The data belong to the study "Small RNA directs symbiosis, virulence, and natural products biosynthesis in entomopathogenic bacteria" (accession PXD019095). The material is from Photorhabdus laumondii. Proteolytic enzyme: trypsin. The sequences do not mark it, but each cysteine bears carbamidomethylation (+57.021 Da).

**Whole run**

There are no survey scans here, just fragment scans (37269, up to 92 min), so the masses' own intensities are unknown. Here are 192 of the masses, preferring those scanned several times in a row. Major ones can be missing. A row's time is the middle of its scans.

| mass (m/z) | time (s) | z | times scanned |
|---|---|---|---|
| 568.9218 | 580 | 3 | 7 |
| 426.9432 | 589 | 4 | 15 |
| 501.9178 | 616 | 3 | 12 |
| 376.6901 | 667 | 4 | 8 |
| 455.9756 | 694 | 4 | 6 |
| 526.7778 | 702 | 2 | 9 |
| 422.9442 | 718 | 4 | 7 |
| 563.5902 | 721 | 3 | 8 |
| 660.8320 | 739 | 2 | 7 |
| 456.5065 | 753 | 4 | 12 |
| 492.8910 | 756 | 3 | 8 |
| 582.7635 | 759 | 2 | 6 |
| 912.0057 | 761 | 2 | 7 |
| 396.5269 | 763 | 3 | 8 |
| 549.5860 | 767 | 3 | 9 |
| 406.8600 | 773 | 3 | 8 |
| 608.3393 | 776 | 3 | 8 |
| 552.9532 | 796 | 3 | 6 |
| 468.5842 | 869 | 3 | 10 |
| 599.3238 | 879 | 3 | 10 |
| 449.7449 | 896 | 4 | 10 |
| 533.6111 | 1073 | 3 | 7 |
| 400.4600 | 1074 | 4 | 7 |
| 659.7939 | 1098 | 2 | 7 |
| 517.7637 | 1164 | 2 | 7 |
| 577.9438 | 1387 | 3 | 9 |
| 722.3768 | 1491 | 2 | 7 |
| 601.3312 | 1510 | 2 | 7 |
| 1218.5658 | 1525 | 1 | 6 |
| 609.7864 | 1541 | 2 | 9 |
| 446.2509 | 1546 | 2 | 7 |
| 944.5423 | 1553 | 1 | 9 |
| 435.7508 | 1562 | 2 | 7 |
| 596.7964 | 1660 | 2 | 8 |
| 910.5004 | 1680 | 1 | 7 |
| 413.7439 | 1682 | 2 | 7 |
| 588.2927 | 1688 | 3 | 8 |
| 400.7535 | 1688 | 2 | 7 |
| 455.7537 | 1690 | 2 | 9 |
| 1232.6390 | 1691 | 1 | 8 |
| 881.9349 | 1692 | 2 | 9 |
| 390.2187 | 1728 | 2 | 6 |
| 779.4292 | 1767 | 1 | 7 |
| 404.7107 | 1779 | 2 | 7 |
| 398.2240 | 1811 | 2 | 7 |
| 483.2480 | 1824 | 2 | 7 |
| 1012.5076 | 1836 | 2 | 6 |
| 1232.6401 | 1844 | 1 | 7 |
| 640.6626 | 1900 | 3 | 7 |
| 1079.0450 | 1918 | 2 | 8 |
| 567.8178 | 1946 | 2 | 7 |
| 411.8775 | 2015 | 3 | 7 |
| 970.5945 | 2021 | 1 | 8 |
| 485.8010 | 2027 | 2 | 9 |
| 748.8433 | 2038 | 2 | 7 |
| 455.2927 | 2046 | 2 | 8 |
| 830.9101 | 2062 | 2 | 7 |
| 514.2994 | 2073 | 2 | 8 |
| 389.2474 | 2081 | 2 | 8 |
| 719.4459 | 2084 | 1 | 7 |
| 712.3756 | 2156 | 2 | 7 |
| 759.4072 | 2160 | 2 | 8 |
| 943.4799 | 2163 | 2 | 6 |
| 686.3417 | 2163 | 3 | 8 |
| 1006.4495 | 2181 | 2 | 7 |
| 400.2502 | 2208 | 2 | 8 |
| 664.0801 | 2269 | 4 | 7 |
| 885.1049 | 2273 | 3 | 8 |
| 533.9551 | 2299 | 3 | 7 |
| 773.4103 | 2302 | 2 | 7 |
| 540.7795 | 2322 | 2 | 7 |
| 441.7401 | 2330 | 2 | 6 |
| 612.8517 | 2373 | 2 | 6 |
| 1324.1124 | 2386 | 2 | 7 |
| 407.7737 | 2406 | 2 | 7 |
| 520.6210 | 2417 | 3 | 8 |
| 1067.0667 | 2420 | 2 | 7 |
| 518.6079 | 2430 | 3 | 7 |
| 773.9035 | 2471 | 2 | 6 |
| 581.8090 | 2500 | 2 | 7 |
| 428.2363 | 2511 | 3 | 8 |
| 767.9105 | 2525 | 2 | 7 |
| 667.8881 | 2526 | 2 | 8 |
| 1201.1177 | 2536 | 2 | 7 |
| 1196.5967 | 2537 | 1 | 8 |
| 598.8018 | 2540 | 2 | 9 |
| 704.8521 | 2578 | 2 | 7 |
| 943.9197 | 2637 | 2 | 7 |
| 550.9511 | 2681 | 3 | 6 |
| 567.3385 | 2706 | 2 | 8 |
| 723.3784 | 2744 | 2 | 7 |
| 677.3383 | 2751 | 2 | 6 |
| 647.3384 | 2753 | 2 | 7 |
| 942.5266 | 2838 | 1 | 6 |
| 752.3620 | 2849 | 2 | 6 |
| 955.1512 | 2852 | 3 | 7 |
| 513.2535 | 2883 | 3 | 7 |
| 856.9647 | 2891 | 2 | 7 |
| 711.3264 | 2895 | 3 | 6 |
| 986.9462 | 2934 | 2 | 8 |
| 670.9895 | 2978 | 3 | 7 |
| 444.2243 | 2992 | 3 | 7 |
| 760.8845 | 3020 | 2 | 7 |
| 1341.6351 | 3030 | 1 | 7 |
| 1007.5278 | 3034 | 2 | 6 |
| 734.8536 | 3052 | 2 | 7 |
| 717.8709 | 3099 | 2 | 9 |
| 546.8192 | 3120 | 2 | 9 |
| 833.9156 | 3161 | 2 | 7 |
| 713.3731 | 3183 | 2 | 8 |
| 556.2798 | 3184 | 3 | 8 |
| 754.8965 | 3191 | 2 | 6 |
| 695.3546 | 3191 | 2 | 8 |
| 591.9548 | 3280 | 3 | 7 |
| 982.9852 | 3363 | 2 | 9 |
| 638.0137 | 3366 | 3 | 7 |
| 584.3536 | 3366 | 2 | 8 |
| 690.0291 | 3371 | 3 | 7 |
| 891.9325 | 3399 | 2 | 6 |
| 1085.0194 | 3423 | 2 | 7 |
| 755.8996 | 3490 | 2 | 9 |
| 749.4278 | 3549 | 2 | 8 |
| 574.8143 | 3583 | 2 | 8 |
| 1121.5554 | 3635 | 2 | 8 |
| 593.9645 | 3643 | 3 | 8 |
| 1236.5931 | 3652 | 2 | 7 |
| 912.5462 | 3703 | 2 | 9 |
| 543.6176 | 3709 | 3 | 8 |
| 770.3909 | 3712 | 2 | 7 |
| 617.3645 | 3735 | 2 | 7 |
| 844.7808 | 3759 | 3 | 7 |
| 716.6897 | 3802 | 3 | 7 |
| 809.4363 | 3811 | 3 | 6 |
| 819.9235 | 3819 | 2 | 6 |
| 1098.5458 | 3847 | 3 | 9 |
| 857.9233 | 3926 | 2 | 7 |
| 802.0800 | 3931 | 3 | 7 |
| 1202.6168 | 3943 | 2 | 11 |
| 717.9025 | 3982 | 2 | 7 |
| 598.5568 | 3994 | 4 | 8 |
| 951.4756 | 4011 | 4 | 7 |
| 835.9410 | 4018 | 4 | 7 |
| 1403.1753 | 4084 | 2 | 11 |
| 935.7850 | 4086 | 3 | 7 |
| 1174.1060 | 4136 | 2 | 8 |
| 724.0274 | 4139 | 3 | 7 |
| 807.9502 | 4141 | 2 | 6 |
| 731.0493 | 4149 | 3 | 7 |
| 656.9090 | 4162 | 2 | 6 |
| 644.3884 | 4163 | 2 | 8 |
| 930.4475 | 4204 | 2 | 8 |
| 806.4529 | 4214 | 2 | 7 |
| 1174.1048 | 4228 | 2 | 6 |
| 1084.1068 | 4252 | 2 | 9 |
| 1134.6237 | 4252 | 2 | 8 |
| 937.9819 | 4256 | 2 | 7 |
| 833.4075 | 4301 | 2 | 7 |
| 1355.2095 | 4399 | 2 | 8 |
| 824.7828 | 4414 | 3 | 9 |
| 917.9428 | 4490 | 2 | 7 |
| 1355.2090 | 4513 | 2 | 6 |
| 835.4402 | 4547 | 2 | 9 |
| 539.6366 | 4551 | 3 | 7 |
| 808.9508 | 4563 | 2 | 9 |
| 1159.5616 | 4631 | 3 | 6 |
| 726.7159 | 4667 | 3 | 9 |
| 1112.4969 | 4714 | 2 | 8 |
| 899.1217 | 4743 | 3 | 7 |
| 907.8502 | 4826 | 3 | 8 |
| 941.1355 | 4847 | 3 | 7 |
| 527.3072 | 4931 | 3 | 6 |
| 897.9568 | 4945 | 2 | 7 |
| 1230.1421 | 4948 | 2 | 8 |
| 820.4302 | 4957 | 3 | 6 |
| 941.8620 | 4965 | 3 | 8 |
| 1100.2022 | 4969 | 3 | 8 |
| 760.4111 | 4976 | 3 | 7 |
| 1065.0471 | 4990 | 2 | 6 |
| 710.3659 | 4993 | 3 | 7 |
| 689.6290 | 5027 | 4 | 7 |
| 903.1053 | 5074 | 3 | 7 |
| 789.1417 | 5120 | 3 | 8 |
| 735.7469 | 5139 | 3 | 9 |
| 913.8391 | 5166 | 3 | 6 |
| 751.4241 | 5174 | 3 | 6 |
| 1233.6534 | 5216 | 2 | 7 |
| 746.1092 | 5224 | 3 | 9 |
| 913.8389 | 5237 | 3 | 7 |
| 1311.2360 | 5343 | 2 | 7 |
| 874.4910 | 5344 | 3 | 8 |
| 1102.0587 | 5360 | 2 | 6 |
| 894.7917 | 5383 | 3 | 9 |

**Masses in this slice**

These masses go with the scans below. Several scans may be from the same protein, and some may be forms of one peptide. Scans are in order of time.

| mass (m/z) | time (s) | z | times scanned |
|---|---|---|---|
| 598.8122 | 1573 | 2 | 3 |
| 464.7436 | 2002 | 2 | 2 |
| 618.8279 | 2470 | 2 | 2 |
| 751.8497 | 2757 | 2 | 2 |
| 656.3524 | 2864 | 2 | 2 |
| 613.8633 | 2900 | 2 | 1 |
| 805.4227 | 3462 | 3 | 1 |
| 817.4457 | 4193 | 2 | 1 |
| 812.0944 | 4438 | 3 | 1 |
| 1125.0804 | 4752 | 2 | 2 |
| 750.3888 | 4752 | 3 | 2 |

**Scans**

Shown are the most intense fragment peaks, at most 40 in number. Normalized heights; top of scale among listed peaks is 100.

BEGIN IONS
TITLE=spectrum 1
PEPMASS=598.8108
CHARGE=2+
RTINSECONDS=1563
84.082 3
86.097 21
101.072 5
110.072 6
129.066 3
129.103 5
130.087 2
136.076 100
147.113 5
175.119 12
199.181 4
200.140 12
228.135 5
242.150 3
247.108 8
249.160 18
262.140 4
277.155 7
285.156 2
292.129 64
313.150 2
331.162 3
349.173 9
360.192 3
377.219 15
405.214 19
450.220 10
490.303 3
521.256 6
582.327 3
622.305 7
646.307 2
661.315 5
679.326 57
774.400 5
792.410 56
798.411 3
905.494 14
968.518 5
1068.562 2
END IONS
Best candidate: GAYIIGTATSDK - high, 99%
Protein: 3-oxoacyl-[acyl-carrier-protein] reductase (fabG, A0A6L9JFR1)
Annotated peaks:
84.082: Imm-K-NH3
86.097: Imm-L/I
101.072: a2
129.066: b2
129.103: y1-H2O
130.087: y1-NH3
136.076: Imm-Y
147.113: y1
249.160: int YI-CO
262.140: y2
277.155: int YI
292.129: b3
331.162: y3-H2O
349.173: y3
377.219: a4
405.214: b4
450.220: y4
521.256: y5
622.305: y6
661.315: y7-H2O
679.326: y7
774.400: y8-H2O
792.410: y8
905.494: y9
1068.562: y10

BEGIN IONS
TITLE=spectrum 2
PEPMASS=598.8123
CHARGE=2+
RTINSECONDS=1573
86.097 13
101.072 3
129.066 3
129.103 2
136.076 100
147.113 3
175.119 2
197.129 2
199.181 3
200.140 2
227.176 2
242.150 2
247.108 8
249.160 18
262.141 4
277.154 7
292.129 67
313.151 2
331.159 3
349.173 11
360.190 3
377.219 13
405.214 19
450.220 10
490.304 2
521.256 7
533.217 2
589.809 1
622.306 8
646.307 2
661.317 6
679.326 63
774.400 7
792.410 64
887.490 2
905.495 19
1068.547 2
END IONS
Same precursor as scan 1 and at about the same time. Recurring here: that scan's y2, y3, y4, y5, y6, y7, y8 and y9.
Best candidate: GAYIIGTATSDK - high, 99%
Protein: 3-oxoacyl-[acyl-carrier-protein] reductase (fabG, A0A6L9JFR1)
Annotated peaks:
86.097: Imm-L/I
101.072: a2
129.066: b2
129.103: y1-H2O
136.076: Imm-Y
147.113: y1
199.181: int II-CO
227.176: int II
249.160: int YI-CO
262.141: y2
277.154: int YI
292.129: b3
331.159: y3-H2O
349.173: y3
377.219: a4
405.214: b4
450.220: y4
521.256: y5
589.809: precursor-H2O^2
622.306: y6
661.317: y7-H2O
679.326: y7
774.400: y8-H2O
792.410: y8
887.490: y9-H2O
905.495: y9

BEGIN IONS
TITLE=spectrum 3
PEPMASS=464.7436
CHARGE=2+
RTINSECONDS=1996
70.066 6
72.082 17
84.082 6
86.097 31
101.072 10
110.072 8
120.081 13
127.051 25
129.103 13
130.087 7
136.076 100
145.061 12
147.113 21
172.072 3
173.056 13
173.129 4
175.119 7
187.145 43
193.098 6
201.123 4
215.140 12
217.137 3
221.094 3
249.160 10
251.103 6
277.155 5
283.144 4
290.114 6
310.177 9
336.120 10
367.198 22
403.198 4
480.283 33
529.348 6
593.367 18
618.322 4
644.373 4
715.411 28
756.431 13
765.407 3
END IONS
Best candidate: GDYLLGYK - high, 99%
Protein: ArsC family reductase (GPY51_00970, A0A6L9JL83)
Annotated peaks:
84.082: Imm-K-NH3
86.097: Imm-L/I
129.103: y1-H2O
130.087: y1-NH3
136.076: Imm-Y
145.061: a2
147.113: y1
173.056: b2
193.098: int GY-CO
221.094: int GY
249.160: int YL-CO
277.155: int YL
310.177: y2
336.120: b3
367.198: y3
480.283: y4
593.367: y5
756.431: y6

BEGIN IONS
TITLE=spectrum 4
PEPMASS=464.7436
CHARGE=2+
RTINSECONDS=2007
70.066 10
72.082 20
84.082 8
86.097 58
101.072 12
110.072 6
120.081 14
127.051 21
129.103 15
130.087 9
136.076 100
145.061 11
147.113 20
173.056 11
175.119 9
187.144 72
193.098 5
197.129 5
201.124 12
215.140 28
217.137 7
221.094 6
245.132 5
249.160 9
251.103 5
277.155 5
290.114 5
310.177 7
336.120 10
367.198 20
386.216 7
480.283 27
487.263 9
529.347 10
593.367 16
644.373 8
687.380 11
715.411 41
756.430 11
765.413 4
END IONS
The same precursor as scan 3 and at about the same time. Shared peaks include that scan's b2, b3, y1, y2, y3, y4, y5 and y6.
Best candidate: GDYLLGYK - high, 99%
Protein: ArsC family reductase (GPY51_00970, A0A6L9JL83)
Annotated peaks:
84.082: Imm-K-NH3
86.097: Imm-L/I
129.103: y1-H2O
130.087: y1-NH3
136.076: Imm-Y
145.061: a2
147.113: y1
173.056: b2
193.098: int GY-CO
221.094: int GY
249.160: int YL-CO
277.155: int YL
310.177: y2
336.120: b3
367.198: y3
480.283: y4
593.367: y5
756.430: y6

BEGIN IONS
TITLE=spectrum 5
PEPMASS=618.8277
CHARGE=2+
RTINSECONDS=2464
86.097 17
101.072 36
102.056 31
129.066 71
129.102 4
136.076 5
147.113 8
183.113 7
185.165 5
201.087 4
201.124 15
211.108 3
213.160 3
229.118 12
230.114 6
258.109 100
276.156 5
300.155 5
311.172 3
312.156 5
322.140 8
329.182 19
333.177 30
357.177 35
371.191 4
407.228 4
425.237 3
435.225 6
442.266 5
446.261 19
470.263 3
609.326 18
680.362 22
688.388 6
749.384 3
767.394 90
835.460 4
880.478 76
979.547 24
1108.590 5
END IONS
Best candidate: GAEVISAYLGEK - high, 99%
Protein: 3-oxoacyl-[acyl-carrier-protein] reductase (fabG, A0A6L9JFR1)
Annotated peaks:
86.097: Imm-L/I
101.072: a2
102.056: Imm-E
129.066: b2
129.102: y1-H2O
136.076: Imm-Y
147.113: y1
183.113: int IS-H2O
185.165: int VI-CO
201.087: int AE
201.124: int IS
211.108: int EV-H2O
213.160: int VI
229.118: int EV
230.114: a3
258.109: b3
276.156: y2
300.155: int AEV
322.140: int SAY
329.182: a4
333.177: y3
357.177: b4
435.225: int ISAY
442.266: a5
446.261: y4
470.263: b5
609.326: y5
680.362: y6
749.384: y7-H2O
767.394: y7
880.478: y8
979.547: y9
1108.590: y10

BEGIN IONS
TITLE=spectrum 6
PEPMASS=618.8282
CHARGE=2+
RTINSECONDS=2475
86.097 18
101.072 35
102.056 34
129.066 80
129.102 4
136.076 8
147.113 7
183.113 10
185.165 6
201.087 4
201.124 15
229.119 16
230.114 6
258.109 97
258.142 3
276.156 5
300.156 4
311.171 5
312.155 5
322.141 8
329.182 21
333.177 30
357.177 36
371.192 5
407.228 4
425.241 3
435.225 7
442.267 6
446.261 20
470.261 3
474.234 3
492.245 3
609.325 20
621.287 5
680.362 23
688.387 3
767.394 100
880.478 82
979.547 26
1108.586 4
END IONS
Same precursor as scan 5 and at about the same time. The peaks in common include that scan's y3, y4, y5, y6, y7, y8, y9 and y10.
Best candidate: GAEVISAYLGEK - high, 99%
Protein: 3-oxoacyl-[acyl-carrier-protein] reductase (fabG, A0A6L9JFR1)
Annotated peaks:
86.097: Imm-L/I
101.072: a2
102.056: Imm-E
129.066: b2
129.102: y1-H2O
136.076: Imm-Y
147.113: y1
183.113: int IS-H2O
201.087: int AE
201.124: int IS
229.119: int EV
230.114: a3
258.109: b3
258.142: y2-H2O
276.156: y2
300.156: int AEV
322.141: int SAY
329.182: a4
333.177: y3
357.177: b4
435.225: int ISAY
442.267: a5
446.261: y4
470.261: b5
609.325: y5
680.362: y6
767.394: y7
880.478: y8
979.547: y9
1108.586: y10

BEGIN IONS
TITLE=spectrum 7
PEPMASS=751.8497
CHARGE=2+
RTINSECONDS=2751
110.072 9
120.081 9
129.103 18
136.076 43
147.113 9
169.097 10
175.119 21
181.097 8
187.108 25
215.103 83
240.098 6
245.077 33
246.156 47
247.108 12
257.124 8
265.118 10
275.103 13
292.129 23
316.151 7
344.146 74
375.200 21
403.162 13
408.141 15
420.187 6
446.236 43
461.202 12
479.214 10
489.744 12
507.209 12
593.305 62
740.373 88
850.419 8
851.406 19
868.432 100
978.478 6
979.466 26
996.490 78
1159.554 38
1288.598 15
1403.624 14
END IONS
Best candidate: VDEYQQFFAEAR - high, 99%
Protein: ArsC family reductase (GPY51_00970, A0A6L9JL83)
Annotated peaks:
120.081: Imm-F
136.076: Imm-Y
175.119: y1
187.108: a2
215.103: b2
245.077: int DE
246.156: y2
257.124: int QQ
292.129: int YQ
316.151: a3
344.146: b3
375.200: y3
408.141: int DEY
420.187: int YQQ
446.236: y4
479.214: a4
489.744: y8-H2O^2
507.209: b4
593.305: y5
740.373: y6
850.419: y7-H2O
851.406: y7-NH3
868.432: y7
978.478: y8-H2O
979.466: y8-NH3
996.490: y8
1159.554: y9
1288.598: y10
1403.624: y11

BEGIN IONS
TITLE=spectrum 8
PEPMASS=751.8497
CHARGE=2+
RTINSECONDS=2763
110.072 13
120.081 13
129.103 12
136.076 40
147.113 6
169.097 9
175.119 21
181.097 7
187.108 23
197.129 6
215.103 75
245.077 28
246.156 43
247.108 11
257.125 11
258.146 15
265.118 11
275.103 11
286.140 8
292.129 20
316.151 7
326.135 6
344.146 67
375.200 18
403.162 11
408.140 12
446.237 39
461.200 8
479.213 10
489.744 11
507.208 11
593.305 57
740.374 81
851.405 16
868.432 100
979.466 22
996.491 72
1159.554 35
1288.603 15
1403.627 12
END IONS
Same precursor as scan 7 and at about the same time. The peaks in common include that scan's y4, y5, y6, y7, y8, y9, y10 and y11.
Best candidate: VDEYQQFFAEAR - high, 99%
Protein: ArsC family reductase (GPY51_00970, A0A6L9JL83)
Annotated peaks:
120.081: Imm-F
136.076: Imm-Y
175.119: y1
187.108: a2
215.103: b2
245.077: int DE
246.156: y2
257.125: int QQ
292.129: int YQ
316.151: a3
326.135: b3-H2O
344.146: b3
375.200: y3
408.140: int DEY
446.237: y4
479.213: a4
489.744: y8-H2O^2
507.208: b4
593.305: y5
740.374: y6
851.405: y7-NH3
868.432: y7
979.466: y8-NH3
996.491: y8
1159.554: y9
1288.603: y10
1403.627: y11

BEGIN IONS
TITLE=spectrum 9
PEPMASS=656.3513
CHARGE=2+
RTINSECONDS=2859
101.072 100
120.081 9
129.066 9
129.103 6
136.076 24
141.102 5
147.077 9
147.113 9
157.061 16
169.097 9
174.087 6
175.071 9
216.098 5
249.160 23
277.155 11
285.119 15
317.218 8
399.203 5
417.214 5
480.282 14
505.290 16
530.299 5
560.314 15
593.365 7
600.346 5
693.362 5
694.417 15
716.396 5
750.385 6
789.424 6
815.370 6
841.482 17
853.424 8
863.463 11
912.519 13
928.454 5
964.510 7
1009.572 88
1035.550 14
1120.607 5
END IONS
Best candidate: SSQPAFTLYGIK - high, 99%
Protein: ArsC family reductase (GPY51_00970, A0A6L9JL83)
Annotated peaks:
101.072: Imm-Q
120.081: Imm-F
129.103: y1-H2O
136.076: Imm-Y
141.102: int PA-CO
147.077: a2
147.113: y1
157.061: b2-H2O
169.097: int PA
175.071: b2
216.098: int SQ
285.119: b3-H2O
317.218: y3
417.214: int PAFT
480.282: y4
505.290: y9^2
530.299: int PAFTL
560.314: y10-H2O^2
593.365: y5
693.362: int PAFTLY
694.417: y6
841.482: y7
912.519: y8
1009.572: y9
1120.607: y10-NH3
Probable second peptide in the scan: LYATFDNIGGLK/2 at m/z 656.35, with b2 277.155, y7 716.396, y8 863.463, y9 964.510, y10 1035.550

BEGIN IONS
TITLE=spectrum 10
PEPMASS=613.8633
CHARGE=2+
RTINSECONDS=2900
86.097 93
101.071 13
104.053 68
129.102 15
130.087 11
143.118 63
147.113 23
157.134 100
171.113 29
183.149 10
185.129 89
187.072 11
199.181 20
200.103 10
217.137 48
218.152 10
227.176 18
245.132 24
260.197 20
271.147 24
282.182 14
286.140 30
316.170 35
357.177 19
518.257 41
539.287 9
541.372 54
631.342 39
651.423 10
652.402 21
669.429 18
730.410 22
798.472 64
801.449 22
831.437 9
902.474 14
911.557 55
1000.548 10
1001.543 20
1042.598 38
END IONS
Best candidate: ALMLEQPAIIK - high, 99%
Protein: ArsC family reductase (GPY51_00970, A0A6L9JL83)
Annotated peaks:
86.097: Imm-L/I
101.071: Imm-Q
104.053: Imm-M
129.102: y1-H2O
130.087: y1-NH3
147.113: y1
157.134: a2
185.129: b2
199.181: int II-CO
217.137: int LM-CO
227.176: int II
245.132: int LM
260.197: y2
282.182: int PAI
316.170: b3
541.372: y5
652.402: y6-NH3
669.429: y6
798.472: y7
911.557: y8
1042.598: y9

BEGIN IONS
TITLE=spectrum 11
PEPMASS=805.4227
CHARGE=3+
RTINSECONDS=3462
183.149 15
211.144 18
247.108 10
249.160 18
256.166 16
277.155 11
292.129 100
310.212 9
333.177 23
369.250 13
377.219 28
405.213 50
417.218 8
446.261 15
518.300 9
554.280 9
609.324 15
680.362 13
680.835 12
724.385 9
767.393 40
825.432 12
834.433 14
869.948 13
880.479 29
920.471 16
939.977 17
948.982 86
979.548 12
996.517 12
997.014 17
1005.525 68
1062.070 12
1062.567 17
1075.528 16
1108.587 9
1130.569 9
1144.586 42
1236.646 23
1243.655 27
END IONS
Against scan 6, this peptide measures about 1177.60 Da heavier. Shared peaks include that scan's y3, y4, y5, y6, y7, y8, y9 and y10.
Best candidate: GAYIIGTATSDKGAEVISAYLGEK - high, 99%
Protein: 3-oxoacyl-[acyl-carrier-protein] reductase (fabG, A0A6L9JFR1)
Annotated peaks:
249.160: int YI-CO
277.155: int YI
292.129: b3
333.177: y3
377.219: a4
405.213: b4
446.261: y4
518.300: b5
609.324: y5
680.362: y6
767.393: y7
834.433: y16^2
869.948: y17^2
880.479: y8
920.471: y18^2
939.977: y19-H2O^2
948.982: y19^2
979.548: y9
996.517: y20-H2O^2
997.014: y20-NH3^2
1005.525: y20^2
1062.070: y21^2
1062.567: y21^2 isotope
1108.587: y10
1236.646: y12

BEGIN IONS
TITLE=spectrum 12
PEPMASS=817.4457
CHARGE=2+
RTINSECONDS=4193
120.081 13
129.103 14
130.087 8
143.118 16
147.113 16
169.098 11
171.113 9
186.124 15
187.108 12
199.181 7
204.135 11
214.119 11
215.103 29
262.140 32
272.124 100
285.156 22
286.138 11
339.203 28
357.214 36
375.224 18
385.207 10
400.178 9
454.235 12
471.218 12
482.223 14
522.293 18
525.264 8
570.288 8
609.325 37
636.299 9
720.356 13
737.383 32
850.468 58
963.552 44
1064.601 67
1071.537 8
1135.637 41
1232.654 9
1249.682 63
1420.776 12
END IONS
Best candidate: VDGLNATLLQSFIDK - high, 99%
Protein: ArsC family reductase (GPY51_00970, A0A6L9JL83)
Annotated peaks:
120.081: Imm-F
129.103: y1-H2O
130.087: y1-NH3
143.118: int GL-CO
147.113: y1
171.113: int GL
187.108: a2
215.103: b2
262.140: y2
272.124: b3
285.156: int GLN
286.138: int DGL
357.214: y3-H2O
375.224: y3
385.207: b4
400.178: int DGLN
482.223: b5-NH3
522.293: y4
570.288: b6
609.325: y5
720.356: y6-NH3
737.383: y6
850.468: y7
963.552: y8
1064.601: y9
1135.637: y10
1232.654: y11-NH3
1249.682: y11

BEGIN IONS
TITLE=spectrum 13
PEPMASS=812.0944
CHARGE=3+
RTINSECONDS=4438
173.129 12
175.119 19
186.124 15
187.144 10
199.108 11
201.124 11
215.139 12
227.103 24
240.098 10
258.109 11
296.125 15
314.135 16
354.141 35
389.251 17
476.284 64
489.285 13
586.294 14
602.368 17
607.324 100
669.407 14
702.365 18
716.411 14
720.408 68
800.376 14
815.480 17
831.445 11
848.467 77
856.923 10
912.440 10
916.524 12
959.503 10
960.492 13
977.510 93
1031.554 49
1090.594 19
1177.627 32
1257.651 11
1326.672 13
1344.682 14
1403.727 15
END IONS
Best candidate: GKGFVLNVTDPESIEQLMSTIR - high, 99%
Protein: 3-oxoacyl-[acyl-carrier-protein] reductase (fabG, A0A6L9JFR1)
Annotated peaks:
173.129: int VT-CO
175.119: y1
186.124: b2
187.144: int TI-CO
199.108: int PE-CO
201.124: int VT
215.139: int TI
227.103: int PE
240.098: int EQ-H2O
258.109: int EQ
296.125: int TDP-H2O
314.135: int TDP
389.251: y3
476.284: y4
489.285: b5
602.368: b6
607.324: y5
702.365: y12^2
716.411: b7
720.408: y6
815.480: b8
831.445: y7-NH3
848.467: y7
916.524: b9
959.503: y8-H2O
960.492: y8-NH3
977.510: y8
1031.554: b10
1090.594: y9
1177.627: y10
1257.651: b12
1326.672: b13-H2O
1344.682: b13
1403.727: y12

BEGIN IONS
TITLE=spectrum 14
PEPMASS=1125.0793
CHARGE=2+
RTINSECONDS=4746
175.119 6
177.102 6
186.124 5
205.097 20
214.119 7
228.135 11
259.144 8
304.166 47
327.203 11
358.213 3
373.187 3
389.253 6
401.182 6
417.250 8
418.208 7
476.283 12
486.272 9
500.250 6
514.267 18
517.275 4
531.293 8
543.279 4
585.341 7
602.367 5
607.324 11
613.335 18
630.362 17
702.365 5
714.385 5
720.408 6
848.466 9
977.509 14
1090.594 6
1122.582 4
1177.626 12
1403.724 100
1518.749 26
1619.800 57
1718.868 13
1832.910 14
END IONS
Against scan 13, the neutral mass is about 185.12 Da lighter. The peaks in common include scan 13's y5, y6, y7, y8, y9, y10, y12 and y12^2. Shifted by that mass: scan 13's b5 to 304.166 (b3 here), b6 to 417.250 (b4 here), b7 to 531.293 (b5 here), b8 to 630.362 (b6 here).
Best candidate: GFVLNVTDPESIEQLMSTIR - high, 99%
Protein: 3-oxoacyl-[acyl-carrier-protein] reductase (fabG, A0A6L9JFR1)
Annotated peaks:
175.119: y1
177.102: a2
186.124: int NV-CO
205.097: b2
214.119: int NV
228.135: int LN
304.166: b3
327.203: int VLN
373.187: int QLM
389.253: y3
417.250: b4
476.283: y4
514.267: b5-NH3
531.293: b5
602.367: a6
607.324: y5
613.335: b6-NH3
630.362: b6
702.365: y12^2
714.385: b7-NH3
720.408: y6
848.466: y7
977.509: y8
1090.594: y9
1177.626: y10
1403.724: y12
1518.749: y13
1619.800: y14
1718.868: y15
1832.910: y16

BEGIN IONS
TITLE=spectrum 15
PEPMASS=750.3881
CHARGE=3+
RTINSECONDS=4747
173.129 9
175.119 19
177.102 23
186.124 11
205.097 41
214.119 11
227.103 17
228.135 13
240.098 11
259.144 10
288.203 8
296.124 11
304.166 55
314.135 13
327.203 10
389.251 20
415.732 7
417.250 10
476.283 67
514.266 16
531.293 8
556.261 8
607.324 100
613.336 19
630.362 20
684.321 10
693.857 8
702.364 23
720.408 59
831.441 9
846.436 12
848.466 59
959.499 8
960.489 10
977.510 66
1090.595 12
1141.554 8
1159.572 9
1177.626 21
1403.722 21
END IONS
The same neutral mass as scan 14, at another charge and at about the same time. Recurring here: scan 14's y5, y6, y7, y8, y9, y10, y12 and y12^2.
Best candidate: GFVLNVTDPESIEQLMSTIR - high, 99%
Protein: 3-oxoacyl-[acyl-carrier-protein] reductase (fabG, A0A6L9JFR1)
Annotated peaks:
175.119: y1
177.102: a2
186.124: y3-H2O^2
205.097: b2
214.119: int NV
227.103: int PE
228.135: int LN
288.203: y2
296.124: int TDP-H2O
304.166: b3
314.135: int TDP
327.203: int VLN
389.251: y3
415.732: y7-H2O^2
417.250: b4
476.283: y4
514.266: b5-NH3
531.293: b5
556.261: int PESIE
607.324: y5
613.336: b6-NH3
630.362: b6
684.321: int PESIEQ
693.857: y12-NH3^2
702.364: y12^2
720.408: y6
831.441: y7-NH3
846.436: b8
848.466: y7
959.499: y8-H2O
960.489: y8-NH3
977.510: y8
1090.595: y9
1141.554: b11-H2O
1159.572: b11
1177.626: y10
1403.722: y12

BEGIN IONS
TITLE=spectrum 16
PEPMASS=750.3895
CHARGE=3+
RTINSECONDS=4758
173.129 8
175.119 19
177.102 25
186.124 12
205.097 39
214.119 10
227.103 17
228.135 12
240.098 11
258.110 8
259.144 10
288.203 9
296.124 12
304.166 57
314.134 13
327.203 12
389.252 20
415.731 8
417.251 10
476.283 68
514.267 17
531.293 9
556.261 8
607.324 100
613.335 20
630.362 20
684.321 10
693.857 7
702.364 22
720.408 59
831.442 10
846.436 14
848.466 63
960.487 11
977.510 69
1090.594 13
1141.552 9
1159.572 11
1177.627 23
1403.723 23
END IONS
Same neutral mass as scan 14, at another charge and at about the same time. The peaks in common include scan 14's y5, y6, y7, y8, y9, y10, y12 and y12^2.
Best candidate: GFVLNVTDPESIEQLMSTIR - high, 99%
Protein: 3-oxoacyl-[acyl-carrier-protein] reductase (fabG, A0A6L9JFR1)
Annotated peaks:
175.119: y1
177.102: a2
186.124: y3-H2O^2
205.097: b2
214.119: int NV
227.103: int PE
228.135: int LN
240.098: int EQ-H2O
258.110: int EQ
288.203: y2
296.124: int TDP-H2O
304.166: b3
314.134: int TDP
327.203: int VLN
389.252: y3
415.731: y7-H2O^2
417.251: b4
476.283: y4
514.267: b5-NH3
531.293: b5
556.261: int PESIE
607.324: y5
613.335: b6-NH3
630.362: b6
684.321: int PESIEQ
693.857: y12-NH3^2
702.364: y12^2
720.408: y6
831.442: y7-NH3
846.436: b8
848.466: y7
960.487: y8-NH3
977.510: y8
1090.594: y9
1141.552: b11-H2O
1159.572: b11
1177.627: y10
1403.723: y12

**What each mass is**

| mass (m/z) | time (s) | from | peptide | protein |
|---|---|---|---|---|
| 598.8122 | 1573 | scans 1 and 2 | GAYIIGTATSDK | fabG |
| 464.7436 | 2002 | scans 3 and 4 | GDYLLGYK | ArsC family reductase (A0A6L9JL83) |
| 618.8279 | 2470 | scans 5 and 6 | GAEVISAYLGEK | fabG |
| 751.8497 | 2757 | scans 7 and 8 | VDEYQQFFAEAR | ArsC family reductase (A0A6L9JL83) |
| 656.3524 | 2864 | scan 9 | SSQPAFTLYGIK | ArsC family reductase (A0A6L9JL83) |
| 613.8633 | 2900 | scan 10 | ALMLEQPAIIK | ArsC family reductase (A0A6L9JL83) |
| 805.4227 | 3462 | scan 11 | GAYIIGTATSDKGAEVISAYLGEK | fabG |
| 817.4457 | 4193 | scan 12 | VDGLNATLLQSFIDK | ArsC family reductase (A0A6L9JL83) |
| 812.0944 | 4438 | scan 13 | GKGFVLNVTDPESIEQLMSTIR | fabG |
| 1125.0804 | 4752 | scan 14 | GFVLNVTDPESIEQLMSTIR | fabG |
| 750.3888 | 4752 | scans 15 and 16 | GFVLNVTDPESIEQLMSTIR | fabG |

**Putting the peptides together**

- Scans 1, 2, 5, 6, 11, 13, 14, 15 and 16: 5 peptides of 3-oxoacyl-[acyl-carrier-protein] reductase (fabG, A0A6L9JFR1). These scans cover residues 29-74 of its 244 residues.
- Scans 3, 4, 7, 8, 9, 10 and 12: 5 peptides of ArsC family reductase (GPY51_00970, A0A6L9JL83). These scans cover residues 5-16, 42-56, 89-99 and 108-127 of its 127 residues.